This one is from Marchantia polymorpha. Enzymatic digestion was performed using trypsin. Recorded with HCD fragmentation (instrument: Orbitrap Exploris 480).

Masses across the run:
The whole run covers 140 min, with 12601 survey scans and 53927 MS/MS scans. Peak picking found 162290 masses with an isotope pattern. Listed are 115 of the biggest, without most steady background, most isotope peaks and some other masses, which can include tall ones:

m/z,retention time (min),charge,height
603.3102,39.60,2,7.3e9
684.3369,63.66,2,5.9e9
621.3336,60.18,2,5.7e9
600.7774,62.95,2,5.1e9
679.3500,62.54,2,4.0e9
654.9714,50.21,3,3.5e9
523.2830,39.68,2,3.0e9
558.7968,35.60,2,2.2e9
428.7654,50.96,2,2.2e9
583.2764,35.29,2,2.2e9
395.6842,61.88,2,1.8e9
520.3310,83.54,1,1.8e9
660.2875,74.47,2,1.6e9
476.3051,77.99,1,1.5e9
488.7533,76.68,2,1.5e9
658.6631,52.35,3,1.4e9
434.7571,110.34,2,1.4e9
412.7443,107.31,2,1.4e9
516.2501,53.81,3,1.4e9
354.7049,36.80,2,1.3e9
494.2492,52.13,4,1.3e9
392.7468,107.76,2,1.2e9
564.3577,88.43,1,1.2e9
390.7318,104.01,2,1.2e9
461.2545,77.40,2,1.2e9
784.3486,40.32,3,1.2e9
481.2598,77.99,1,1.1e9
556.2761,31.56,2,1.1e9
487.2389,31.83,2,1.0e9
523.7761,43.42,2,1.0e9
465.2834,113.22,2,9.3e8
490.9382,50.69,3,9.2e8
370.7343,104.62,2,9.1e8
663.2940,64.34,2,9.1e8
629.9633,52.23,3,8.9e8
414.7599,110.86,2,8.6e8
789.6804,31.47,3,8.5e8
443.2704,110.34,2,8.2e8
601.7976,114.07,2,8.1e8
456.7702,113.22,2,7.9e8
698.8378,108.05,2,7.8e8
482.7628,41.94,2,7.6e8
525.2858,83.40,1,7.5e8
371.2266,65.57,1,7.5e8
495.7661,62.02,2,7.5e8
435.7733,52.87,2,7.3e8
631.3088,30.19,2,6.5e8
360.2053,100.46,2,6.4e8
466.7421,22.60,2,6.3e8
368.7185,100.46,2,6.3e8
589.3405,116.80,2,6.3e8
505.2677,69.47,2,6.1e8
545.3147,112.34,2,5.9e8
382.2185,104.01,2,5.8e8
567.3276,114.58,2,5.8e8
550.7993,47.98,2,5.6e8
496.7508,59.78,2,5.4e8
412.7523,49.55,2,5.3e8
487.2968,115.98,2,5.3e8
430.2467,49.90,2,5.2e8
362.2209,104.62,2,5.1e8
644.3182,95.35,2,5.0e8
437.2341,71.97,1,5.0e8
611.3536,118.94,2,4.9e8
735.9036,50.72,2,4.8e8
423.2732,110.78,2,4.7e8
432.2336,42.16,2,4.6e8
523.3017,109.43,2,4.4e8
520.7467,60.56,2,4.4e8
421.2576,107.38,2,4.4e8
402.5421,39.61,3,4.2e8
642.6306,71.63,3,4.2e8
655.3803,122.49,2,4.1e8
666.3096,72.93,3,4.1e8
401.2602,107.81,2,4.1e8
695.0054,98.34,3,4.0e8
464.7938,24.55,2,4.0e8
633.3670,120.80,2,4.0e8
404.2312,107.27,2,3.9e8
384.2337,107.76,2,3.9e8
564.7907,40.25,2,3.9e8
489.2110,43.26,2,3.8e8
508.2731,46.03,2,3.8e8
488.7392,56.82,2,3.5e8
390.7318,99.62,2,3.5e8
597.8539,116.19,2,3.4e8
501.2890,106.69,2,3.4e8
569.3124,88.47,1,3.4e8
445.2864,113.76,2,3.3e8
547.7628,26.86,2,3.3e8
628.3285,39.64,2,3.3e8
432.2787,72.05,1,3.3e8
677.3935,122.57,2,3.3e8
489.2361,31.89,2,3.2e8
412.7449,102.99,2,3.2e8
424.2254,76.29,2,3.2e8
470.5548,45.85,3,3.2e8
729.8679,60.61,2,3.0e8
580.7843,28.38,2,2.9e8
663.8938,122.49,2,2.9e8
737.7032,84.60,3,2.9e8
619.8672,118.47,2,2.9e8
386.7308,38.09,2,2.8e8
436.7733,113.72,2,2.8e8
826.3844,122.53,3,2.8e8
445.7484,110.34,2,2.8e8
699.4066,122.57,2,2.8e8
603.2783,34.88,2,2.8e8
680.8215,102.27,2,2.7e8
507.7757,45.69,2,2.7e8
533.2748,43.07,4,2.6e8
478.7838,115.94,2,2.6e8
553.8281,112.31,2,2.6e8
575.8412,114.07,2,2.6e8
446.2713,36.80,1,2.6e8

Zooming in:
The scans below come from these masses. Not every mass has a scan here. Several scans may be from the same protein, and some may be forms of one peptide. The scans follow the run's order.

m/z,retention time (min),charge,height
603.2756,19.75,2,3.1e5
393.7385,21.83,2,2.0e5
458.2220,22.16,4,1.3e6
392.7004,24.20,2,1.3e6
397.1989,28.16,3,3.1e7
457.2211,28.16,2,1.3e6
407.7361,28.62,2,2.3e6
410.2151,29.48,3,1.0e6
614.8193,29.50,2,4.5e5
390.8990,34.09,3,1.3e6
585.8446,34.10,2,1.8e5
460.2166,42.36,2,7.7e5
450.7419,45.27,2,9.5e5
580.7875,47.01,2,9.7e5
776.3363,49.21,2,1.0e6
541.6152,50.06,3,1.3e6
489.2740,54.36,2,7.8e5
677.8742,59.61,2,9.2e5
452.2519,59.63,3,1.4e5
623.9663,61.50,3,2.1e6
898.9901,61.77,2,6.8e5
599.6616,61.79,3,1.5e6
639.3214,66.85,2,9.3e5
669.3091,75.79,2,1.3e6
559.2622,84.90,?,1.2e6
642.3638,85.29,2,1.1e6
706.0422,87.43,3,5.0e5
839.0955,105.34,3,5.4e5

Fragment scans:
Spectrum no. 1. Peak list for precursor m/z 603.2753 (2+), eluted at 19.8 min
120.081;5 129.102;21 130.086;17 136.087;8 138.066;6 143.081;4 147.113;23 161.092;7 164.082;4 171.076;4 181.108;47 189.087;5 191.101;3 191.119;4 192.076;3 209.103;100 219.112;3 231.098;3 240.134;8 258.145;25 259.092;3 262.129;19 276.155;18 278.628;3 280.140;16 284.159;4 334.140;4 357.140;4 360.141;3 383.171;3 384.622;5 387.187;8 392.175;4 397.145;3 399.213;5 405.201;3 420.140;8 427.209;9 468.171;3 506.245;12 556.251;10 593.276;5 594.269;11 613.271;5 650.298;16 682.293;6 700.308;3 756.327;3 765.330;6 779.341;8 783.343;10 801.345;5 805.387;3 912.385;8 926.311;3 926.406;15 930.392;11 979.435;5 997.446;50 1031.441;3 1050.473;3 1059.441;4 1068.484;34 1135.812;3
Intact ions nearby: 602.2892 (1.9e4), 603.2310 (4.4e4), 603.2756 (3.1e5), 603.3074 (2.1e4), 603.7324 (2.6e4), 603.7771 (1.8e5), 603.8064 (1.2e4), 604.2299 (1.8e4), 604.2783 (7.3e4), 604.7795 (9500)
Top candidate: unidentified

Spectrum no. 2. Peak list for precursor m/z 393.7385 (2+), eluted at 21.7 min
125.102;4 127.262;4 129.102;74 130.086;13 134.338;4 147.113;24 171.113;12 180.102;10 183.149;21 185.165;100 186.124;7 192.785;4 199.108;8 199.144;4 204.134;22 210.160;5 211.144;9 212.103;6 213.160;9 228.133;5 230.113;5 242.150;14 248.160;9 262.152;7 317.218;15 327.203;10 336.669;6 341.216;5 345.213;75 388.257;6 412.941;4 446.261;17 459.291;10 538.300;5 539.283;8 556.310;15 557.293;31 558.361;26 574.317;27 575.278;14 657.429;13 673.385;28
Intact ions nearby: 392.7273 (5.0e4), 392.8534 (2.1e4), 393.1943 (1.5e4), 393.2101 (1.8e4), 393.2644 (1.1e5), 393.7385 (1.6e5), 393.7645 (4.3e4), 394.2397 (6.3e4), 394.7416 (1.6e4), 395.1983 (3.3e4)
Top candidate: LVQTPTK
Reliability: 99%
Could also be: none
From: Serine/threonine-protein phosphatase 2A 55 kDa regulatory subunit B (AXG93_1054s1300, A0A176WPA0)
Fragment assignments: {"y1-H2O": 129.102, "y1-NH3": 130.086, "y1": 147.113, "internal TP-CO": 171.113, "a2": 185.165, "internal TP": 199.108, "internal QT-H2O": 212.103, "b2": 213.160, "internal VQ": 228.133, "internal QT": 230.113, "y2": 248.160, "y3-H2O": 327.203, "b3": 341.216, "y3": 345.213, "y4": 446.261, "y5-H2O": 556.310, "y5-NH3": 557.293, "y5": 574.317, "y6": 673.385}
Probable co-eluting peptide: KVVAALGK, 2+, precursor 393.26. Ions: y2 204.134, y3 317.218, y4 388.257, y5 459.291, y6 558.361, y7 657.429

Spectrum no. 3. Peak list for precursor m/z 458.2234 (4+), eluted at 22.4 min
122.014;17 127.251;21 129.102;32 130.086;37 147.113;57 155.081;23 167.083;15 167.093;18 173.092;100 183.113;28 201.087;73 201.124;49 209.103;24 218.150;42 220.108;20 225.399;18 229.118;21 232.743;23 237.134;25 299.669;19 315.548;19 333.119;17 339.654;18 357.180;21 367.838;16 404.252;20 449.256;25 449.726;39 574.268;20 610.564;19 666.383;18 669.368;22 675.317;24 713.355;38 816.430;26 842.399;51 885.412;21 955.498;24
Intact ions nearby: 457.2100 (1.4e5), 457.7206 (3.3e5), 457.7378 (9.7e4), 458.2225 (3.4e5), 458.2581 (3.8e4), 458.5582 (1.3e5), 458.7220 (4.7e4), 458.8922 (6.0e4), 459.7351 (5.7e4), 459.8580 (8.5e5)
Top candidate: AEVHHATEIEDGHSVAK
Reliability: 99%
Could also be: none
From: mRNA (guanine-N(7))-methyltransferase (AXG93_1356s1100, A0A176WR49)
Fragment assignments: {"y1-H2O": 129.102, "y1-NH3": 130.086, "y1": 147.113, "a2": 173.092, "b2": 201.087, "y2-NH3": 201.124, "internal HA": 209.103, "y2": 218.150, "internal EV": 229.118, "internal VH": 237.134, "y6^2+": 299.669, "y7^2+": 357.180, "y4": 404.252, "b5": 574.268, "y7": 713.355, "y8": 842.399}

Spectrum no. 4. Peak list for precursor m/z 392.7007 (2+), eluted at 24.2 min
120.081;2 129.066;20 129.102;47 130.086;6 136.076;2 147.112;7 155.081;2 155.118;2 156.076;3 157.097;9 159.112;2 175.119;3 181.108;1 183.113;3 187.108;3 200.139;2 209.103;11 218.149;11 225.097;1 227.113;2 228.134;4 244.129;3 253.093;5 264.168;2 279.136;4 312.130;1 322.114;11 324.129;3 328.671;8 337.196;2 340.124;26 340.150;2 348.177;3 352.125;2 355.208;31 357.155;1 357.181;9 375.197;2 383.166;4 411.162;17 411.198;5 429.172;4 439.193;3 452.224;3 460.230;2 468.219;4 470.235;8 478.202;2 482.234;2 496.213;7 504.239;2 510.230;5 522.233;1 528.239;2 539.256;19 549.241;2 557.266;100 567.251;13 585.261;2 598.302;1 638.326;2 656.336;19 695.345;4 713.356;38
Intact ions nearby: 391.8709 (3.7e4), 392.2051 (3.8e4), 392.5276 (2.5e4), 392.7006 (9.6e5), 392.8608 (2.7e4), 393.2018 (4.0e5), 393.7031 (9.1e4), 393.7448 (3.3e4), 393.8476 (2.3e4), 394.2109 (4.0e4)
Top candidate: AGVSDHAK
Reliability: 99%
Could also be: none
From: H(+)-exporting diphosphatase (AXG93_4689s1650, A0A176WKK0)
Fragment assignments: {"b2": 129.066, "y1-H2O": 129.102, "y1-NH3": 130.086, "y1": 147.112, "internal GV": 157.097, "internal VS-CO": 159.112, "internal HA-CO": 181.108, "internal VS": 187.108, "a3": 200.139, "internal HA": 209.103, "y2": 218.149, "internal DH-CO": 225.097, "b3": 228.134, "internal GVS": 244.129, "internal DH": 253.093, "y5^2+": 279.136, "internal SDH-H2O": 322.114, "internal DHA": 324.129, "y6^2+": 328.671, "y3-H2O": 337.196, "internal SDH": 340.124, "y7-H2O^2+": 348.177, "y3": 355.208, "y7^2+": 357.181, "internal SDHA": 411.162, "internal VSDH": 439.193, "y4-H2O": 452.224, "y4": 470.235, "y5-H2O": 539.256, "b6-H2O": 549.241, "y5": 557.266, "b6": 567.251, "y6-H2O": 638.326, "y6": 656.336, "y7-H2O": 695.345, "y7": 713.356}

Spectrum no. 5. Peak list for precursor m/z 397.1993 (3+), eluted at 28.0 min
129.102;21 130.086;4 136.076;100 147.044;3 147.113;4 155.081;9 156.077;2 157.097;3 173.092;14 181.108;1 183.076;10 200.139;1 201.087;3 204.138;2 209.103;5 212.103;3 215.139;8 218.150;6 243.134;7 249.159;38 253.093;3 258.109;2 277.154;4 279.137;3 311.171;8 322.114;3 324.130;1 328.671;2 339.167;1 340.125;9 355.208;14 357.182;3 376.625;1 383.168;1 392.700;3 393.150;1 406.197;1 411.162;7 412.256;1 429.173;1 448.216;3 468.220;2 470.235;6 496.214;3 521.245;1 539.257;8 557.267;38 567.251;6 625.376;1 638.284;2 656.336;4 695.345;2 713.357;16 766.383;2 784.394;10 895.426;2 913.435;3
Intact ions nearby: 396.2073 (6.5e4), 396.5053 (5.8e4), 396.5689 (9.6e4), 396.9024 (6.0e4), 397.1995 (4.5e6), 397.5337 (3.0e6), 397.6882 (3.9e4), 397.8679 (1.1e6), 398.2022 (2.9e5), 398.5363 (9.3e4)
Relative to scan 4, the neutral mass is about 405.19 Da heavier. Shared peaks include scan 4's y3, y4, y5, y5^2+, y6, y6^2+, y7 and y7^2+.
Top candidate: YIEAGVSDHAK
Reliability: 99%
Could also be: none
From: H(+)-exporting diphosphatase (AXG93_4689s1650, A0A176WKK0)
Fragment assignments: {"y1-H2O": 129.102, "y1-NH3": 130.086, "imm. Y": 136.076, "y1": 147.113, "internal GV": 157.097, "internal EA-CO": 173.092, "internal HA-CO": 181.108, "internal EA-H2O": 183.076, "y2-H2O": 200.139, "internal EA": 201.087, "internal HA": 209.103, "internal IE-CO": 215.139, "y2": 218.150, "internal IE": 243.134, "a2": 249.159, "internal DH": 253.093, "internal EAG": 258.109, "b2": 277.154, "y5^2+": 279.137, "internal SDH-H2O": 322.114, "internal DHA": 324.130, "y6^2+": 328.671, "internal SDH": 340.125, "y3": 355.208, "y7^2+": 357.182, "y8^2+": 392.700, "b3": 406.197, "internal SDHA": 411.162, "y9-H2O^2+": 448.216, "y4": 470.235, "y5-H2O": 539.257, "y5": 557.267, "y6": 656.336, "y7-H2O": 695.345, "y7": 713.357, "y8-H2O": 766.383, "y8": 784.394, "y9-H2O": 895.426, "y9": 913.435}

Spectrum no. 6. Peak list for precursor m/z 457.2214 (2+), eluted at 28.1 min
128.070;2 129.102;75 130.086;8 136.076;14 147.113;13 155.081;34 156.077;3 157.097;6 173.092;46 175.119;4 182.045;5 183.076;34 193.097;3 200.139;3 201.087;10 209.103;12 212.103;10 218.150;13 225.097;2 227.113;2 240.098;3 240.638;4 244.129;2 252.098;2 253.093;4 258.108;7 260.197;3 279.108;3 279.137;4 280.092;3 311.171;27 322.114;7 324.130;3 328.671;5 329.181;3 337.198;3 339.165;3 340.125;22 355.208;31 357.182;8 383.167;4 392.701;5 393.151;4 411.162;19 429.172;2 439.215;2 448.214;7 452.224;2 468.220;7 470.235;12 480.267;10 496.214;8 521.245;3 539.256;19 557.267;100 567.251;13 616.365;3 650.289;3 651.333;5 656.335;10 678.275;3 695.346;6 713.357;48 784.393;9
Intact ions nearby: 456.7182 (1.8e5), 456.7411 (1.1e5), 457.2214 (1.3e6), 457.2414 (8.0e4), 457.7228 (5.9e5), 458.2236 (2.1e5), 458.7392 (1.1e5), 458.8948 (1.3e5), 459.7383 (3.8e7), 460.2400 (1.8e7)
Relative to scan 4, this peptide measures about 129.04 Da heavier. Shared peaks include scan 4's y2, y3, y4, y5, y5^2+, y6, y6^2+ and y7. Moved by the same mass: scan 4's b2 to 258.108 (b3 here).
Top candidate: EAGVSDHAK
Reliability: 99%
Could also be: none
From: H(+)-exporting diphosphatase (AXG93_4689s1650, A0A176WKK0)
Fragment assignments: {"y1-H2O": 129.102, "y1-NH3": 130.086, "y1": 147.113, "internal GV": 157.097, "a2": 173.092, "b2-H2O": 183.076, "y2-H2O": 200.139, "b2": 201.087, "internal HA": 209.103, "y2": 218.150, "internal DH-CO": 225.097, "b3-H2O": 240.098, "internal GVS": 244.129, "internal DH": 253.093, "b3": 258.108, "y5^2+": 279.137, "internal SDH-H2O": 322.114, "internal DHA": 324.130, "y6^2+": 328.671, "y3-H2O": 337.198, "b4-H2O": 339.165, "internal SDH": 340.125, "y3": 355.208, "y8^2+": 392.701, "internal SDHA": 411.162, "parent-H2O^2+": 448.214, "y4-H2O": 452.224, "y4": 470.235, "y5-H2O": 539.256, "y5": 557.267, "y6": 656.335, "y7-H2O": 695.346, "y7": 713.357, "y8": 784.393}

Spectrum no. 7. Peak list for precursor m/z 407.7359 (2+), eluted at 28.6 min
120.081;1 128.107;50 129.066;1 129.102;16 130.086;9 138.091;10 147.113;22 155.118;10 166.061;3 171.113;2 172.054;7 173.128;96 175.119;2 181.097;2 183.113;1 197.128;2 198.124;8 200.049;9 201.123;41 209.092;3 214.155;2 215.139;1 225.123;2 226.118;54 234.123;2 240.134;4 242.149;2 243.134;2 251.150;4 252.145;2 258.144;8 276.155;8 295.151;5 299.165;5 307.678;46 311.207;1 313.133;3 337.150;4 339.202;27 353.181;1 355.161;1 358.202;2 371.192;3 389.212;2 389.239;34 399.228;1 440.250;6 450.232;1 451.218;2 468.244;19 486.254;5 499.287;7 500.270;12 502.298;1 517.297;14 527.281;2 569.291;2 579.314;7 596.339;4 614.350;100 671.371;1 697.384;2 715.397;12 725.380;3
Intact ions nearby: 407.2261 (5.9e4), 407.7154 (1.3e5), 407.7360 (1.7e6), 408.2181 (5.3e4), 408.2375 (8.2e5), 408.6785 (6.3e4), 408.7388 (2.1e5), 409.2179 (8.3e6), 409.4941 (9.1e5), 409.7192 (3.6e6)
Top candidate: VTPQLEK
Reliability: 99%
Could also be: none
From: Enhancer of mRNA-decapping protein 4 C-terminal domain-containing protein (AXG93_4421s1190, A0A176WFF4)
Fragment assignments: {"y1-H2O": 129.102, "y1-NH3": 130.086, "y1": 147.113, "a2": 173.128, "b2-H2O": 183.113, "internal PQ-CO": 198.124, "b2": 201.123, "internal QL-CO": 214.155, "internal LE-CO": 215.139, "internal LE-H2O": 225.123, "internal PQ": 226.118, "internal QL": 242.149, "internal LE": 243.134, "y2-H2O": 258.144, "y2": 276.155, "y5-NH3^2+": 299.165, "y5^2+": 307.678, "internal PQL": 339.202, "internal QLE-H2O": 353.181, "y6^2+": 358.202, "internal QLE": 371.192, "y3": 389.239, "internal TPQL": 440.250, "internal PQLE": 468.244, "y4-H2O": 499.287, "y4-NH3": 500.270, "y4": 517.297, "y5-H2O": 596.339, "y5": 614.350, "y6-H2O": 697.384, "y6": 715.397}

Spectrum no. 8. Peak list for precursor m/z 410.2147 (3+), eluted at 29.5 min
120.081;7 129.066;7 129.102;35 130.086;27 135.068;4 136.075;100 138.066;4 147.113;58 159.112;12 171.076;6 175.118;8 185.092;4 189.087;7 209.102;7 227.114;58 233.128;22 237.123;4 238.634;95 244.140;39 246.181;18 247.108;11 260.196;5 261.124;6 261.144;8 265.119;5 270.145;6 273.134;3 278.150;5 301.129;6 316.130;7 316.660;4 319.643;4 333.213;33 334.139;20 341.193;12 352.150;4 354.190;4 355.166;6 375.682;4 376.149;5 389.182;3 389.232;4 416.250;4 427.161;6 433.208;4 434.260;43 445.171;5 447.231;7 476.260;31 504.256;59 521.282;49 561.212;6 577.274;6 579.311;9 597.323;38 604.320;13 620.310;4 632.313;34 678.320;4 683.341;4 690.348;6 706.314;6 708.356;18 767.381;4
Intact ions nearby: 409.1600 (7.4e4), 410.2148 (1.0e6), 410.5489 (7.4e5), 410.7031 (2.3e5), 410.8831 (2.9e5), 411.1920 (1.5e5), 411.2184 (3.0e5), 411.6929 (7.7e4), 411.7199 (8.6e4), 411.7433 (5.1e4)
Top candidate: SRPYQYTSVK
Reliability: 99%
Could also be: none
From: ABC transporter domain-containing protein (Mp_4g06670, A0AAF6B743)
Fragment assignments: {"y1-H2O": 129.102, "y1-NH3": 130.086, "imm. Y": 136.075, "y1": 147.113, "internal TS-H2O": 171.076, "internal TS": 189.087, "b2-NH3": 227.114, "internal PY-CO": 233.128, "internal YT-CO": 237.123, "b2": 244.140, "y2": 246.181, "internal YT-H2O": 247.108, "internal PY": 261.124, "internal YT": 265.119, "b5^2+": 316.660, "y3": 333.213, "internal YTS-H2O": 334.139, "b3": 341.193, "internal YTS": 352.150, "y6-H2O^2+": 354.190, "b6-H2O^2+": 389.182, "y4-H2O": 416.250, "y4": 434.260, "a4": 476.260, "b4": 504.256, "y5-H2O": 579.311, "y5": 597.323, "a5": 604.320, "b5": 632.313, "y6-NH3": 708.356}

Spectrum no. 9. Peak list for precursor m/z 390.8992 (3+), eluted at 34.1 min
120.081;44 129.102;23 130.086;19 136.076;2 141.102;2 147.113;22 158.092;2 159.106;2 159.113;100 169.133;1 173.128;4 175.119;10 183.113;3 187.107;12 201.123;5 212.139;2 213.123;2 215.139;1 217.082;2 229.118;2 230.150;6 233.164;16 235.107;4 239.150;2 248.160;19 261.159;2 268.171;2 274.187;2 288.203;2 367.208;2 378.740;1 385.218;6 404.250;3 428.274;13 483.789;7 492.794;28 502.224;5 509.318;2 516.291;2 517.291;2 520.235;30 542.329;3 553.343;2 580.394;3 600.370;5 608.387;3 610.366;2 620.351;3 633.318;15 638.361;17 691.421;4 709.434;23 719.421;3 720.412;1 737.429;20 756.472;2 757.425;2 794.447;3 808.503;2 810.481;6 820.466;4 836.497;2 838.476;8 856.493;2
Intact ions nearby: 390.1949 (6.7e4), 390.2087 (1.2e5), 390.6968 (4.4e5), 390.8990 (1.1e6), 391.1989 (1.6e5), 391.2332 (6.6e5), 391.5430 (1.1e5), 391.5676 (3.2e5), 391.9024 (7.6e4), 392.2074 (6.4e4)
Top candidate: SVEVRPVGVTK
Reliability: 99%
Could also be: none
From: alpha,alpha-trehalose-phosphate synthase (UDP-forming) (AXG93_4295s1380, A0A176WC08)
Fragment assignments: {"y1-H2O": 129.102, "y1-NH3": 130.086, "y1": 147.113, "a2": 159.113, "internal VT-CO": 173.128, "internal VT-H2O": 183.113, "b2": 187.107, "internal VT": 201.123, "internal VE": 229.118, "y2-H2O": 230.150, "y2": 248.160, "internal EVR-H2O": 367.208, "y7^2+": 378.740, "internal EVR": 385.218, "y4": 404.250, "y8^2+": 428.274, "y9-H2O^2+": 483.789, "y9^2+": 492.794, "y10^2+": 542.329, "y6": 600.370, "y7": 756.472}

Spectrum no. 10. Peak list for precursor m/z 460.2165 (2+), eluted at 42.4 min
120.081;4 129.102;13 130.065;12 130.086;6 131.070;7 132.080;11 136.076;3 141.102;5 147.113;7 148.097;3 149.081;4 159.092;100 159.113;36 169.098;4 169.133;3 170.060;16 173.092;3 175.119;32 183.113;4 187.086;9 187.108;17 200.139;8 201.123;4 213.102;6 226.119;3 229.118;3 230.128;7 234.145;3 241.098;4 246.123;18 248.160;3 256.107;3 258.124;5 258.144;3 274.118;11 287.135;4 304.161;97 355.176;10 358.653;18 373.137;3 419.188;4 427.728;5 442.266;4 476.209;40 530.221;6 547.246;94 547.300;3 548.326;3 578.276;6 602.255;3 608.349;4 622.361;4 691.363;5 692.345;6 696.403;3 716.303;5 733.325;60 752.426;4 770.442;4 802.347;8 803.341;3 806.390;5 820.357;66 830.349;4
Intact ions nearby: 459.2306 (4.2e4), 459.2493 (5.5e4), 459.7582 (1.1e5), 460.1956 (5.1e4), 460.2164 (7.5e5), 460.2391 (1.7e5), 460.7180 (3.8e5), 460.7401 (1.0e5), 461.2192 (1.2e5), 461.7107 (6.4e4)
Top candidate: VSWAGDER
Reliability: 99%
Could also be: none
From: Vacuolar protein sorting-associated protein 62 (AXG93_1104s1160, A0A176WL82)
Fragment assignments: {"imm. W": 159.092, "a2": 159.113, "b2-H2O": 169.098, "y1": 175.119, "b2": 187.108, "internal WA-CO": 230.128, "internal SW-CO": 246.123, "internal SW-H2O": 256.107, "internal WA": 258.124, "internal SW": 274.118, "y2-NH3": 287.135, "y2": 304.161, "b3-H2O": 355.176, "y6-NH3^2+": 358.653, "internal AGDE": 373.137, "y3": 419.188, "y4": 476.209, "y5-NH3": 530.221, "y5": 547.246, "y6-NH3": 716.303, "y6": 733.325, "y7-H2O": 802.347, "y7": 820.357}

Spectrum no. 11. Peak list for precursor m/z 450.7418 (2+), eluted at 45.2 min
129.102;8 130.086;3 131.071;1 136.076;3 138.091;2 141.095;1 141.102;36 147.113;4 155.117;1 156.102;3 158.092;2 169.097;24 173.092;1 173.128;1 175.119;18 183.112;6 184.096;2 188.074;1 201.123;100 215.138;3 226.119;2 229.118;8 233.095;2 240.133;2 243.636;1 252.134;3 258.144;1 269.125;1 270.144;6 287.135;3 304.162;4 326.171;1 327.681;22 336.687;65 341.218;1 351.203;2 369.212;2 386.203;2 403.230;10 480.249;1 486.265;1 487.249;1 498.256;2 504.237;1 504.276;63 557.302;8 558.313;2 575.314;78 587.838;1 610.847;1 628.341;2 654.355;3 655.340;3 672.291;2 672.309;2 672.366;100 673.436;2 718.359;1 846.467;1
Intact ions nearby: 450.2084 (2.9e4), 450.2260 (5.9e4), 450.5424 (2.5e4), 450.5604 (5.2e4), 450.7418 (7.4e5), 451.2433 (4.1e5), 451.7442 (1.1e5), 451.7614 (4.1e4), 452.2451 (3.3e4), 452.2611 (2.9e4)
Top candidate: DLPATVER
Reliability: 99%
Could also be: none
From: Enhancer of mRNA-decapping protein 4 C-terminal domain-containing protein (AXG93_4421s1190, A0A176WFF4)
Fragment assignments: {"internal PA-CO": 141.102, "y1-NH3": 158.092, "internal PA": 169.097, "internal AT": 173.092, "y1": 175.119, "a2": 201.123, "b2": 229.118, "y4-H2O^2+": 243.636, "internal PAT-H2O": 252.134, "internal PAT": 270.144, "y2-NH3": 287.135, "y2": 304.162, "b3": 326.171, "y6-H2O^2+": 327.681, "y6^2+": 336.687, "internal PATV": 369.212, "y3-NH3": 386.203, "y3": 403.230, "b5-H2O": 480.249, "y4-H2O": 486.265, "y4-NH3": 487.249, "b5": 498.256, "y4": 504.276, "y5-H2O": 557.302, "y5": 575.314, "y6-H2O": 654.355, "y6-NH3": 655.340, "y6": 672.366}

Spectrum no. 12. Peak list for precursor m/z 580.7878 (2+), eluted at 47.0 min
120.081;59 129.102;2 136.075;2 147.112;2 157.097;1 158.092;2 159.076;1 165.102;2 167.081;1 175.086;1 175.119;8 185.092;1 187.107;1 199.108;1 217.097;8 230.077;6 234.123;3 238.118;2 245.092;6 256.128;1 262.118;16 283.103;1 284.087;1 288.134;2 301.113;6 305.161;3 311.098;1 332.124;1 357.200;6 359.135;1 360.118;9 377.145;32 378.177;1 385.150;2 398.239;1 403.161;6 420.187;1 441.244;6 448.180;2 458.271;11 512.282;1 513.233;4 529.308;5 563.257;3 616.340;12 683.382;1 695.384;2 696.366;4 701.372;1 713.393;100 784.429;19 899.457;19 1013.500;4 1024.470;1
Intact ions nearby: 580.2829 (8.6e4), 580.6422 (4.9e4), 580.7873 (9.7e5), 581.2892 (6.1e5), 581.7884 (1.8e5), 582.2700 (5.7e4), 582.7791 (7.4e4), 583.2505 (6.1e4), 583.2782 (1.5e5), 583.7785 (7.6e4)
Top candidate: FNDAPSAPSVR
Reliability: 99%
Could also be: none
From: Enhancer of mRNA-decapping protein 4 C-terminal domain-containing protein (AXG93_4421s1190, A0A176WFF4)
Fragment assignments: {"imm. F": 120.081, "internal PS-CO": 157.097, "y1-NH3": 158.092, "internal SA": 159.076, "internal PS-H2O": 167.081, "y1": 175.119, "internal PS": 185.092, "internal SV": 187.107, "internal ND": 230.077, "a2": 234.123, "internal APS-H2O": 238.118, "b2-NH3": 245.092, "internal APS": 256.128, "b2": 262.118, "internal NDA": 301.113, "y7^2+": 357.200, "b3-H2O": 359.135, "b3-NH3": 360.118, "b3": 377.145, "a4": 420.187, "y4-NH3": 441.244, "b4": 448.180, "y4": 458.271, "y5-NH3": 512.282, "y5": 529.308, "y6": 616.340, "y7-H2O": 695.384, "y7-NH3": 696.366, "y7": 713.393, "y8": 784.429, "y9": 899.457, "y10": 1013.500}

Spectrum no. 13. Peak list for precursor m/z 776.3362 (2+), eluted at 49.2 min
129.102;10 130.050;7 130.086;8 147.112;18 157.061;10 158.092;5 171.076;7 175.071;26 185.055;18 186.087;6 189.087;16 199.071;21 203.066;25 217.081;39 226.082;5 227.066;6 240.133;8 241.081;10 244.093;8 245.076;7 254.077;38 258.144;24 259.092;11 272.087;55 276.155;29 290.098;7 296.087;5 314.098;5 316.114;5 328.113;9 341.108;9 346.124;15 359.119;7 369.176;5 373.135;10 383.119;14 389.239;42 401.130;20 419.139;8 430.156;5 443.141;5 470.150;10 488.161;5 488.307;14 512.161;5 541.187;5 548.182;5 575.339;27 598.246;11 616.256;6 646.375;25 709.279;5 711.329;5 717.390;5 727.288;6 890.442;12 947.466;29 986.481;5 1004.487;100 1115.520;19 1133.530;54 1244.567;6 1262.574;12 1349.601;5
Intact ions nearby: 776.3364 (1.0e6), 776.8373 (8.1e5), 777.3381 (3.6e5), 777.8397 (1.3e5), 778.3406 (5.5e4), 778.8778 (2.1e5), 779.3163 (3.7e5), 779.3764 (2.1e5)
Top candidate: DSSEEGGDEASVIEK
Reliability: 99%
Could also be: none
From: H(+)-exporting diphosphatase (AXG93_4689s1650, A0A176WKK0)
Fragment assignments: {"y1-H2O": 129.102, "y1-NH3": 130.086, "y1": 147.112, "a2": 175.071, "b2-H2O": 185.055, "internal SE-CO": 189.087, "internal SE-H2O": 199.071, "b2": 203.066, "internal SE": 217.081, "internal EGG-H2O": 226.082, "internal DE-H2O": 227.066, "internal EE-H2O": 241.081, "internal EGG": 244.093, "internal DE": 245.076, "y2-H2O": 258.144, "internal EE": 259.092, "b3-H2O": 272.087, "y2": 276.155, "b3": 290.098, "internal EEG": 316.114, "internal SEE-H2O": 328.113, "internal SEE": 346.124, "internal EGGD": 359.119, "internal EEGG": 373.135, "y3": 389.239, "b4-H2O": 401.130, "b4": 419.139, "y4": 488.307, "b5": 548.182, "y5": 575.339, "y6": 646.375, "y8": 890.442, "y9": 947.466, "y10-H2O": 986.481, "y10": 1004.487, "y11-H2O": 1115.520, "y11": 1133.530, "y12-H2O": 1244.567, "y12": 1262.574, "y13": 1349.601}

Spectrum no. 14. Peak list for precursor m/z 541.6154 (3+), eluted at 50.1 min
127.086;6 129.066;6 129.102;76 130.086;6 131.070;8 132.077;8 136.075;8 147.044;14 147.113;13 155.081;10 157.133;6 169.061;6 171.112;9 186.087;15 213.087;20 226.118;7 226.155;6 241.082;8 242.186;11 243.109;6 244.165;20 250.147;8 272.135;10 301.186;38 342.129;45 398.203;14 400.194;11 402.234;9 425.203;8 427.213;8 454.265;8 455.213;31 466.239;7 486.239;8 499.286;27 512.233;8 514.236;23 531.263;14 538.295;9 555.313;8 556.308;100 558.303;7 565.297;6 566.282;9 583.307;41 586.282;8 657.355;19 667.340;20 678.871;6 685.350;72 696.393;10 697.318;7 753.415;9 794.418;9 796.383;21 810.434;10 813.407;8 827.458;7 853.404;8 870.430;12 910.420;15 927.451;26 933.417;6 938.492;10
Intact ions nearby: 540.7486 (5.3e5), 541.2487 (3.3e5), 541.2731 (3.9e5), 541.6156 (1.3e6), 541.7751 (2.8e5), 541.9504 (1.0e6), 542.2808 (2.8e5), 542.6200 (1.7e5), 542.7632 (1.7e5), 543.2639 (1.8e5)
Top candidate: KLPDELGGQEGPTGPK
Reliability: 99%
Could also be: none
From: Vacuolar protein sorting-associated protein 62 (AXG93_1104s1160, A0A176WL82)
Fragment assignments: {"internal GP-CO": 127.086, "y1-H2O": 129.102, "y1-NH3": 130.086, "y1": 147.113, "internal GP": 155.081, "internal LG": 171.112, "internal GQ": 186.087, "internal PD": 213.087, "y2-H2O": 226.155, "b2": 242.186, "internal GGQ": 243.109, "y2": 244.165, "y5^2+": 250.147, "y3": 301.186, "internal PDE": 342.129, "y8-H2O^2+": 398.203, "y4": 402.234, "b4": 454.265, "internal LPDE": 455.213, "y5": 499.286, "internal PDELG": 512.233, "y6-H2O": 538.295, "a5": 555.313, "y6": 556.308, "b5-H2O": 565.297, "b5-NH3": 566.282, "b5": 583.307, "y7-H2O": 667.340, "y7": 685.350, "b6": 696.393, "b7": 753.415, "y8-NH3": 796.383, "b8": 810.434, "y8": 813.407, "y9-NH3": 853.404, "y9": 870.430, "y10-NH3": 910.420, "y10": 927.451, "b9": 938.492}

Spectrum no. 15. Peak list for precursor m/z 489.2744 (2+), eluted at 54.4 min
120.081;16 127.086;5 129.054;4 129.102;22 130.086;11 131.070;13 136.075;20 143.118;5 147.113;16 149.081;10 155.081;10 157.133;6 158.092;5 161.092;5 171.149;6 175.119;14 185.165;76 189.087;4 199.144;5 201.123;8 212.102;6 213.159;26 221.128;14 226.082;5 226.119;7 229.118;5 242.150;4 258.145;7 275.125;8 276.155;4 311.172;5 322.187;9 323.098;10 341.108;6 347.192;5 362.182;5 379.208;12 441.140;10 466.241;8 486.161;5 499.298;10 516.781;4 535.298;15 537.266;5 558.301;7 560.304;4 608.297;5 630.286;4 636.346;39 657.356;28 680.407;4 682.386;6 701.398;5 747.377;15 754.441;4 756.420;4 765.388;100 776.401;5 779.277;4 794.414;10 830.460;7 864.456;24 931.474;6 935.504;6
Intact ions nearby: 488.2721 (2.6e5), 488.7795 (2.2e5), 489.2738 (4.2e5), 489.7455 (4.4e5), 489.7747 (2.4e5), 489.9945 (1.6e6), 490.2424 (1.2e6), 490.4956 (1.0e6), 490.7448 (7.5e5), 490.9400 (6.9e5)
Top candidate: IVETGVGFR
Reliability: 99%
Could also be: none
From: RanBP2-type domain-containing protein (Mp_1g17820, A0AAF6ARC2)
Fragment assignments: {"imm. F": 120.081, "y1-NH3": 158.092, "y1": 175.119, "a2": 185.165, "internal VE-CO": 201.123, "b2": 213.159, "internal VE": 229.118, "internal TGV": 258.145, "y2": 322.187, "y3-NH3": 362.182, "y3": 379.208, "y5": 535.298, "y6": 636.346, "y7-H2O": 747.377, "y7": 765.388, "y8": 864.456}

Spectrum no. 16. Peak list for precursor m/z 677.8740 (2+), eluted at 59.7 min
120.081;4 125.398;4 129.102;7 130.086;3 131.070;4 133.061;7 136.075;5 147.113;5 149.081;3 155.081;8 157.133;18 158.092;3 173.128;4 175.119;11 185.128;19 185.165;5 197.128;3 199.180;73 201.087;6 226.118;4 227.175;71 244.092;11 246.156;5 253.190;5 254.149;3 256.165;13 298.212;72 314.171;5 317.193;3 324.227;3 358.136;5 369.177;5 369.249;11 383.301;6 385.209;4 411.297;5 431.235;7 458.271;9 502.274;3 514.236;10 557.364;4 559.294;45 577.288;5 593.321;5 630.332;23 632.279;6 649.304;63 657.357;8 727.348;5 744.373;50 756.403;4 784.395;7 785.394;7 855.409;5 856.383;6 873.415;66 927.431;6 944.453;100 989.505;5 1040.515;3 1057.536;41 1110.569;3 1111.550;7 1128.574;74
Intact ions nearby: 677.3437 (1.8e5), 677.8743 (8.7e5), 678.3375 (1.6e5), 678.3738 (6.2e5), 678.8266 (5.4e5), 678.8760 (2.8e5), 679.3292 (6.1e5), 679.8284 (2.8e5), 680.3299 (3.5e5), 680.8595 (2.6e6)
Top candidate: LIALAENAGANAAR
Reliability: 99%
Could also be: none
From: Enhancer of mRNA-decapping protein 4 C-terminal domain-containing protein (AXG93_4421s1190, A0A176WFF4)
Fragment assignments: {"internal IA-CO": 157.133, "y1-NH3": 158.092, "y1": 175.119, "internal IA": 185.128, "a2": 199.180, "internal AE": 201.087, "b2": 227.175, "internal EN": 244.092, "y2": 246.156, "internal ALA": 256.165, "b3": 298.212, "internal LAE": 314.171, "y3": 317.193, "internal IALA": 369.249, "a4": 383.301, "internal ALAE": 385.209, "b4": 411.297, "y4": 431.235, "y5": 502.274, "y6": 559.294, "y7": 630.332, "y8-NH3": 727.348, "y8": 744.373, "y9-H2O": 855.409, "y9-NH3": 856.383, "y9": 873.415, "y10-NH3": 927.431, "y10": 944.453, "y11-NH3": 1040.515, "y11": 1057.536, "y12-H2O": 1110.569, "y12-NH3": 1111.550, "y12": 1128.574}

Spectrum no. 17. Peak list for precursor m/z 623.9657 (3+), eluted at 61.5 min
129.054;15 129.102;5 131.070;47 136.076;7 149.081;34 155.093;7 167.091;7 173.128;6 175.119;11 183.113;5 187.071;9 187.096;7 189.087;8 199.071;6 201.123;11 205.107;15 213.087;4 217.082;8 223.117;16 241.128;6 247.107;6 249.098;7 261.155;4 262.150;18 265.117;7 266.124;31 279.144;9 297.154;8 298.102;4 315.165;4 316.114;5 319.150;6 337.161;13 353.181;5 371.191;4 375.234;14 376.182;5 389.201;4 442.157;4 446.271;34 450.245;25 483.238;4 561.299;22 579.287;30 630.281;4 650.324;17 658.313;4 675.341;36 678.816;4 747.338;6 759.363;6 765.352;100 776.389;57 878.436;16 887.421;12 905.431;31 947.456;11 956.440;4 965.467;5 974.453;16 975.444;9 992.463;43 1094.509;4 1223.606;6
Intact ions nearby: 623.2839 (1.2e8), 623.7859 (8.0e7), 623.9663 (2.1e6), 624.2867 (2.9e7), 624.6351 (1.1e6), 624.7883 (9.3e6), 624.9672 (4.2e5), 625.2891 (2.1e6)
Top candidate: HQAIEADLSETNDALSR
Reliability: 99%
Could also be: none
From: Enhancer of mRNA-decapping protein 4 C-terminal domain-containing protein (AXG93_4421s1190, A0A176WFF4)
Fragment assignments: {"internal LS-CO": 173.128, "y1": 175.119, "internal LS-H2O": 183.113, "internal AD": 187.071, "internal SE-CO": 189.087, "internal SE-H2O": 199.071, "internal LS": 201.123, "internal SE": 217.082, "b2-NH3": 249.098, "y2": 262.150, "b2": 266.124, "internal EAD-H2O": 298.102, "internal EAD": 316.114, "b3-H2O": 319.150, "b3": 337.161, "y3": 375.234, "y4": 446.271, "b4": 450.245, "b9^2+": 483.238, "y5": 561.299, "b5": 579.287, "b6": 650.324, "y6-NH3": 658.313, "y6": 675.341, "b7-H2O": 747.338, "y7-NH3": 759.363, "b7": 765.352, "y7": 776.389, "b8": 878.436, "y8-H2O": 887.421, "y8": 905.431, "b9-H2O": 947.456, "b9": 965.467, "y9-H2O": 974.453, "y9-NH3": 975.444, "y9": 992.463, "b10": 1094.509}

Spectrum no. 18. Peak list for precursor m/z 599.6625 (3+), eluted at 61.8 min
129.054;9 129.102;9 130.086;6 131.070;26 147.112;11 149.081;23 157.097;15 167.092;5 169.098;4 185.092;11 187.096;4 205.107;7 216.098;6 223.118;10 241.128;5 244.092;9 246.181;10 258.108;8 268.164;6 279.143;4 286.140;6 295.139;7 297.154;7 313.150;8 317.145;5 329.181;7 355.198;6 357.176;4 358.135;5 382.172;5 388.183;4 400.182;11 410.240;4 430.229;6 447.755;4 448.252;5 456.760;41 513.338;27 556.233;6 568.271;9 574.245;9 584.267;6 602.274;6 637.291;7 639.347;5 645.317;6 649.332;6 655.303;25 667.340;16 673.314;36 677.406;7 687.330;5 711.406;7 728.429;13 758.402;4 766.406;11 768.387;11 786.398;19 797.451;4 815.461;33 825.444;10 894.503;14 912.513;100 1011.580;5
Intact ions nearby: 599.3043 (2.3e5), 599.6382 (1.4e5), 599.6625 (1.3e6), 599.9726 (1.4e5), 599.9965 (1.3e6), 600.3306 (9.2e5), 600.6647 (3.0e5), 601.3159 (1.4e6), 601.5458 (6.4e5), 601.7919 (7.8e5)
Top candidate: VGEATSGAIVPSQSPAVVK
Reliability: 99%
Could also be: none
From: Enhancer of mRNA-decapping protein 4 C-terminal domain-containing protein (AXG93_4421s1190, A0A176WFF4)
Fragment assignments: {"a2": 129.102, "y1-NH3": 130.086, "y1": 147.112, "b2": 157.097, "internal PA": 169.098, "internal PS": 185.092, "internal SQ": 216.098, "y2": 246.181, "internal GEA": 258.108, "internal PAV": 268.164, "b3": 286.140, "internal PSQ-H2O": 295.139, "internal PSQ": 313.150, "internal ATSG": 317.145, "a4": 329.181, "internal SPAV": 355.198, "b4": 357.176, "internal PSQS": 400.182, "y9-H2O^2+": 447.755, "y9-NH3^2+": 448.252, "y9^2+": 456.760, "y5": 513.338, "internal PSQSPA": 568.271, "b7-H2O": 584.267, "b7": 602.274, "a8": 645.317, "b8-H2O": 655.303, "b8": 673.314, "y7-NH3": 711.406, "y7": 728.429, "a9": 758.402, "b9-H2O": 768.387, "b9": 786.398, "y8-H2O": 797.451, "y8": 815.461, "y9-H2O": 894.503, "y9": 912.513, "y10": 1011.580}

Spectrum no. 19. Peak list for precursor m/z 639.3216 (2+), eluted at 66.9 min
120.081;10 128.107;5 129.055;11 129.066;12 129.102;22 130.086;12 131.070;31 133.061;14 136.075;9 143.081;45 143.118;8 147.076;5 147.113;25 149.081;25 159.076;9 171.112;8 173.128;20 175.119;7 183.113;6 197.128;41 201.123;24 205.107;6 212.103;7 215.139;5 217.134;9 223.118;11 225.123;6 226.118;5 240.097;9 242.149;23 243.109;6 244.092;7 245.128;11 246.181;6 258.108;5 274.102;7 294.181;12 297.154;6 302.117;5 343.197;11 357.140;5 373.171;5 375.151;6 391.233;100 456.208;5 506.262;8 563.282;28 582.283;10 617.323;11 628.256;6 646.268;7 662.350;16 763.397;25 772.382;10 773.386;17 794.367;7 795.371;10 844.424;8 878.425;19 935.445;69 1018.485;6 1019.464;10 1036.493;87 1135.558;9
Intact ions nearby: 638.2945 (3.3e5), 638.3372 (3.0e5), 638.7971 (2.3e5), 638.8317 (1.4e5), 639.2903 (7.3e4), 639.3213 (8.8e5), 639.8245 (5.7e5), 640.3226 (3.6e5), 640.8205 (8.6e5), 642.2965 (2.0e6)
Top candidate: AAVTGDTVGDPFK
Reliability: 99%
Could also be: none
From: a variant or close relative of H(+)-exporting diphosphatase (AXG93_4689s1650, A0A176WKK0)
Fragment assignments: {"imm. F": 120.081, "y1-H2O": 129.102, "y1-NH3": 130.086, "b2": 143.081, "internal AV-CO": 143.118, "y1": 147.113, "internal TG": 159.076, "internal AV": 171.112, "internal VT-CO": 173.128, "internal VT-H2O": 183.113, "internal VT": 201.123, "internal PF-CO": 217.134, "b3": 242.149, "internal PF": 245.128, "internal TGD": 274.102, "y2": 294.181, "b4": 343.197, "internal VTGD": 373.171, "internal TGDT": 375.151, "y3": 391.233, "y4": 506.262, "y5": 563.282, "y6": 662.350, "y7": 763.397, "b9": 772.382, "y8": 878.425, "y9": 935.445, "y10-H2O": 1018.485, "y10-NH3": 1019.464, "y10": 1036.493, "y11": 1135.558}

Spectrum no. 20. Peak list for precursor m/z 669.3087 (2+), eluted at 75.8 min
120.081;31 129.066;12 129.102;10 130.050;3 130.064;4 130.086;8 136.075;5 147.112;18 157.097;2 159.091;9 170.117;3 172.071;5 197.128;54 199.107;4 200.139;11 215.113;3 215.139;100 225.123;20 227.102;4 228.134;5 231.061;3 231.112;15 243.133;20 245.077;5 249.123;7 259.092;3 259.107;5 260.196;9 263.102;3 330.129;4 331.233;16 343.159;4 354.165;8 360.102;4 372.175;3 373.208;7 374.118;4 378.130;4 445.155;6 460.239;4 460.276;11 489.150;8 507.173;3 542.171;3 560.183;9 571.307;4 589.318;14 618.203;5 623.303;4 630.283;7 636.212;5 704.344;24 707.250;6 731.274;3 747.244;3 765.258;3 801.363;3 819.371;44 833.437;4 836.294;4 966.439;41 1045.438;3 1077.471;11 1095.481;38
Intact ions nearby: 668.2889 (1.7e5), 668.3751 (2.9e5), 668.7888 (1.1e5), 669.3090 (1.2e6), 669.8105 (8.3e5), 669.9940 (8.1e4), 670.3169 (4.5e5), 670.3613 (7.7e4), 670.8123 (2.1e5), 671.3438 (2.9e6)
Top candidate: EIEFDDEEALK
Reliability: 99%
Could also be: none
From: ABC transporter domain-containing protein (Mp_4g06670, A0AAF6B743)
Fragment assignments: {"imm. F": 120.081, "y1-H2O": 129.102, "y1-NH3": 130.086, "y1": 147.112, "a2": 215.139, "b2-H2O": 225.123, "internal DD": 231.061, "b2": 243.133, "internal DE": 245.077, "internal EE": 259.092, "y2": 260.196, "internal FD": 263.102, "internal EEA": 330.129, "y3": 331.233, "b3-H2O": 354.165, "internal DDE": 360.102, "b3": 372.175, "internal DEE": 374.118, "internal FDD": 378.130, "internal DEEA": 445.155, "y4": 460.276, "internal EFDD": 507.173, "y5-H2O": 571.307, "y5": 589.318, "y6": 704.344, "y7-H2O": 801.363, "y7": 819.371, "y8": 966.439, "y9-H2O": 1077.471, "y9": 1095.481}

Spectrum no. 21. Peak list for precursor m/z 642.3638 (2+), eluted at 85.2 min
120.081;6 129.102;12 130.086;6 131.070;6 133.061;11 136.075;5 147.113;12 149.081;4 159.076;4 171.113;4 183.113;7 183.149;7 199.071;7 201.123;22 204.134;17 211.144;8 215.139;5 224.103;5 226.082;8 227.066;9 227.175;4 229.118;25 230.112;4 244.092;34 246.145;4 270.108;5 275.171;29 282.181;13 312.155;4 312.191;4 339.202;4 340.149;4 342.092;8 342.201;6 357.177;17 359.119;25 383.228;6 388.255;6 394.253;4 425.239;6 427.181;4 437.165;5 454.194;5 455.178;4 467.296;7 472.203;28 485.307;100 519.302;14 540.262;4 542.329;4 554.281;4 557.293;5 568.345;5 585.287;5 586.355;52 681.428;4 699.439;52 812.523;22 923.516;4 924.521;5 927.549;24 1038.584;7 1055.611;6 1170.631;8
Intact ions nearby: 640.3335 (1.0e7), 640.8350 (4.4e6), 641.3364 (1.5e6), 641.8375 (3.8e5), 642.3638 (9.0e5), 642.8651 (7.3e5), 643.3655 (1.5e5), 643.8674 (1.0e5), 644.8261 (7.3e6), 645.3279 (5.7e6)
Top candidate: LDQDILTPLAGK
Reliability: 99%
Could also be: none
From: Nucleotidyl transferase domain-containing protein (Mp_6g00070, A0AAF6BLX8)
Fragment assignments: {"y1-H2O": 129.102, "y1-NH3": 130.086, "y1": 147.113, "internal PL-CO": 183.149, "a2": 201.123, "y2": 204.134, "internal PL": 211.144, "internal LT": 215.139, "internal IL": 227.175, "b2": 229.118, "internal DQ": 244.092, "y3": 275.171, "internal PLA": 282.181, "internal LTP": 312.191, "internal PLAG": 339.202, "b3-NH3": 340.149, "internal DIL": 342.201, "b3": 357.177, "internal DQD": 359.119, "internal TPLA": 383.228, "y4": 388.255, "b4-H2O": 454.194, "b4-NH3": 455.178, "b4": 472.203, "y5": 485.307, "y10-H2O^2+": 519.302, "a5": 557.293, "y6-H2O": 568.345, "b5": 585.287, "y6": 586.355, "y7-H2O": 681.428, "y7": 699.439, "y8": 812.523, "y9": 927.549, "y10-NH3": 1038.584, "y10": 1055.611, "y11": 1170.631}

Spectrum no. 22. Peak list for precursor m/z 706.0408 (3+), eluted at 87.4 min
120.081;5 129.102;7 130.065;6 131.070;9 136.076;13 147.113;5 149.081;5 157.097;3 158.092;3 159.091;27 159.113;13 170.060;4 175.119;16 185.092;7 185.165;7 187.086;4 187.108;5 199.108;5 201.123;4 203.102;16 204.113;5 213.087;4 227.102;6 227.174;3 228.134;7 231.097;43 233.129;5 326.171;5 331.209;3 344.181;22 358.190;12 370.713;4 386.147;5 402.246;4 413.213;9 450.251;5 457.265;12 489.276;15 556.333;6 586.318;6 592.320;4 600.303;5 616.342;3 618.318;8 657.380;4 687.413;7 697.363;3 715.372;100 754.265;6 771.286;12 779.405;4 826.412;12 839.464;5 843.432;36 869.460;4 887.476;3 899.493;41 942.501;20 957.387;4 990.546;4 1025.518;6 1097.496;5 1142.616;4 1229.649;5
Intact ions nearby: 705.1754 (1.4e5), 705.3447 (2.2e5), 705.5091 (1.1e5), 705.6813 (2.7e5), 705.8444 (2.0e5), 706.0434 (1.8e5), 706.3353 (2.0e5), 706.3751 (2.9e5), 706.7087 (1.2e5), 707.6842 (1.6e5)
Top candidate: TELIVTTESSLVQPESAGVR
Reliability: 99%
Could also be: none
From: Enhancer of mRNA-decapping protein 4 C-terminal domain-containing protein (AXG93_4421s1190, A0A176WFF4)
Fragment assignments: {"internal GV-CO": 129.102, "internal GV": 157.097, "y1-NH3": 158.092, "y1": 175.119, "internal PE-CO": 199.108, "internal VT": 201.123, "a2": 203.102, "b2-H2O": 213.087, "internal PE": 227.102, "internal LI": 227.174, "internal VQ": 228.134, "b2": 231.097, "b3-H2O": 326.171, "y3": 331.209, "b3": 344.181, "y7^2+": 358.190, "y4": 402.246, "y8-H2O^2+": 413.213, "b4": 457.265, "y5": 489.276, "b5": 556.333, "y6": 618.318, "b6": 657.380, "y7-H2O": 697.363, "y7": 715.372, "y8-NH3": 826.412, "y8": 843.432, "b8-H2O": 869.460, "b8": 887.476, "y9": 942.501, "y11": 1142.616, "y12": 1229.649}

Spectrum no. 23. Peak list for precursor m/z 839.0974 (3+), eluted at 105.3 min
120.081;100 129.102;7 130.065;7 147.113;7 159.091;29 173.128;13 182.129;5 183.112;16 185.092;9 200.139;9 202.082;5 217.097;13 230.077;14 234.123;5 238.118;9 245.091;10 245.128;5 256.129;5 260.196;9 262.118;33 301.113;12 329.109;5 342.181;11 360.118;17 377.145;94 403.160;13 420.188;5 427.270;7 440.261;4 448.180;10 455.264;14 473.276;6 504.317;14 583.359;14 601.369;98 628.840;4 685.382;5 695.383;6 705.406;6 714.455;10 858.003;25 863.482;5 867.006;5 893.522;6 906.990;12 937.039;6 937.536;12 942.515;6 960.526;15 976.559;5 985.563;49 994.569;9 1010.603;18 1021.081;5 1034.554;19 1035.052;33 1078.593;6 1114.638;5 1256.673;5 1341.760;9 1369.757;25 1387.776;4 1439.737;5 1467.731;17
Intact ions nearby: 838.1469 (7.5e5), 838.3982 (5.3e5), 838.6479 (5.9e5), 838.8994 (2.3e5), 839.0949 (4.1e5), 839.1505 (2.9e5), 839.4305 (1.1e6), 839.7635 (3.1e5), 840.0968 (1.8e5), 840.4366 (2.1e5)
Against scan 12, the neutral mass is about 1354.71 Da heavier. The peaks in common include scan 12's b2, b3 and b4. Shifted by that mass, divided by the ion's charge: scan 12's y7^2+ to 1034.554 (y19^2+ here).
Top candidate: FNDAPSAPSVRPVS[+79.9663]PAQLPPFLK
Reliability: 90%
Could also be: FNDAPSAPS[+79.9663]VRPVSPAQLPPFLK (prob. 5%)
Same sequence; the site is what is uncertain.
From: Enhancer of mRNA-decapping protein 4 C-terminal domain-containing protein (AXG93_4421s1190, A0A176WFF4)
Fragment assignments (best match): {"imm. F": 120.081, "y1-H2O": 129.102, "y1": 147.113, "internal PS": 185.092, "internal ND-CO": 202.082, "internal ND": 230.077, "a2": 234.123, "internal APS-H2O": 238.118, "b2-NH3": 245.091, "internal PF": 245.128, "internal APS": 256.129, "y2": 260.196, "b2": 262.118, "internal NDA": 301.113, "internal PPF": 342.181, "b3-NH3": 360.118, "b3": 377.145, "a4": 420.188, "internal PSVR": 440.261, "b4": 448.180, "internal LPPF": 455.264, "y4": 504.317, "y5": 601.369, "y6": 714.455, "y16-H3PO4^2+": 858.003, "y17-H3PO4^2+": 893.522, "y16^2+": 906.990, "y18-H3PO4^2+": 937.039, "y18-H3PO4^2+ isotope": 937.536, "y17^2+": 942.515, "y19-H3PO4^2+": 985.563, "y9": 1010.603, "y20-H3PO4^2+": 1021.081, "y19^2+": 1034.554, "y19^2+ isotope": 1035.052, "y21-H3PO4^2+": 1078.593}

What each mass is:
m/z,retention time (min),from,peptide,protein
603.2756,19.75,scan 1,not assigned,-
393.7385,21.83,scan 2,LVQTPTK,Serine/threonine-protein phosphatase 2A 55 kDa regulatory subunit B (A0A176WPA0)
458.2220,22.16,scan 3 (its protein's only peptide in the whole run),AEVHHATEIEDGHSVAK,mRNA (guanine-N(7))-methyltransferase (A0A176WR49) (rests on one peptide)
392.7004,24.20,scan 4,AGVSDHAK,H(+)-exporting diphosphatase (A0A176WKK0)
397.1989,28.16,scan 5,YIEAGVSDHAK,H(+)-exporting diphosphatase (A0A176WKK0)
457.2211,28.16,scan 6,EAGVSDHAK,H(+)-exporting diphosphatase (A0A176WKK0)
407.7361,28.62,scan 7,VTPQLEK,Enhancer of mRNA-decapping protein 4 C-terminal domain-containing protein (A0A176WFF4)
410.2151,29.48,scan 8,SRPYQYTSVK,ABC transporter domain-containing protein (A0AAF6B743)
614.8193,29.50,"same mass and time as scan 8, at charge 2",SRPYQYTSVK,ABC transporter domain-containing protein (A0AAF6B743)
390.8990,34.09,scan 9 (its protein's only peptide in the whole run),SVEVRPVGVTK,"alpha,alpha-trehalose-phosphate synthase (UDP-forming) (A0A176WC08) (rests on one peptide)"
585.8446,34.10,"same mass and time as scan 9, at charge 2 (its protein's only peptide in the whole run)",SVEVRPVGVTK,"alpha,alpha-trehalose-phosphate synthase (UDP-forming) (A0A176WC08) (rests on one peptide)"
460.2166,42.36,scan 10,VSWAGDER,Vacuolar protein sorting-associated protein 62 (A0A176WL82)
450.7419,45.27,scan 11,DLPATVER,Enhancer of mRNA-decapping protein 4 C-terminal domain-containing protein (A0A176WFF4)
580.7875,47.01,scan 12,FNDAPSAPSVR,Enhancer of mRNA-decapping protein 4 C-terminal domain-containing protein (A0A176WFF4)
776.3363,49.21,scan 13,DSSEEGGDEASVIEK,H(+)-exporting diphosphatase (A0A176WKK0)
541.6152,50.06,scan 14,KLPDELGGQEGPTGPK,Vacuolar protein sorting-associated protein 62 (A0A176WL82)
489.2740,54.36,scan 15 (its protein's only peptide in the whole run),IVETGVGFR,RanBP2-type domain-containing protein (A0AAF6ARC2) (rests on one peptide)
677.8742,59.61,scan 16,LIALAENAGANAAR,Enhancer of mRNA-decapping protein 4 C-terminal domain-containing protein (A0A176WFF4)
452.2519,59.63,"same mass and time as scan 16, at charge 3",LIALAENAGANAAR,Enhancer of mRNA-decapping protein 4 C-terminal domain-containing protein (A0A176WFF4)
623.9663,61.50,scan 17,HQAIEADLSETNDALSR,Enhancer of mRNA-decapping protein 4 C-terminal domain-containing protein (A0A176WFF4)
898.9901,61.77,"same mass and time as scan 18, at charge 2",VGEATSGAIVPSQSPAVVK,Enhancer of mRNA-decapping protein 4 C-terminal domain-containing protein (A0A176WFF4)
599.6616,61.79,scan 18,VGEATSGAIVPSQSPAVVK,Enhancer of mRNA-decapping protein 4 C-terminal domain-containing protein (A0A176WFF4)
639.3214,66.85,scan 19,AAVTGDTVGDPFK,a variant or close relative of H(+)-exporting diphosphatase (A0A176WKK0)
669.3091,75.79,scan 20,EIEFDDEEALK,ABC transporter domain-containing protein (A0AAF6B743)
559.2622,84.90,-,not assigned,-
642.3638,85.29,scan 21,LDQDILTPLAGK,Nucleotidyl transferase domain-containing protein (A0AAF6BLX8)
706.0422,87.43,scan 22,TELIVTTESSLVQPESAGVR,Enhancer of mRNA-decapping protein 4 C-terminal domain-containing protein (A0A176WFF4)
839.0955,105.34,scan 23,FNDAPSAPSVRPVS[+79.9663]PAQLPPFLK (site uncertain),Enhancer of mRNA-decapping protein 4 C-terminal domain-containing protein (A0A176WFF4)

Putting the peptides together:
- Scans 4, 5, 6, 13 and 19: 5 peptides of H(+)-exporting diphosphatase (AXG93_4689s1650, A0A176WKK0) or of its close relatives.
- Scans 7, 11, 12, 16, 17, 18, 22 and 23: 8 peptides of Enhancer of mRNA-decapping protein 4 C-terminal domain-containing protein (AXG93_4421s1190, A0A176WFF4). These scans cover residues 790-829, 982-1001, 1082-1100, 1249-1256, 1297-1303 and 1411-1424 of its 1590 residues.
- Scans 8 and 20: 2 peptides of ABC transporter domain-containing protein (Mp_4g06670, A0AAF6B743). These scans cover residues 52-62 and 474-483 of its 1501 residues.
- Scans 10 and 14: 2 peptides of Vacuolar protein sorting-associated protein 62 (AXG93_1104s1160, A0A176WL82). These scans cover residues 667-682 and 685-692 of its 694 residues.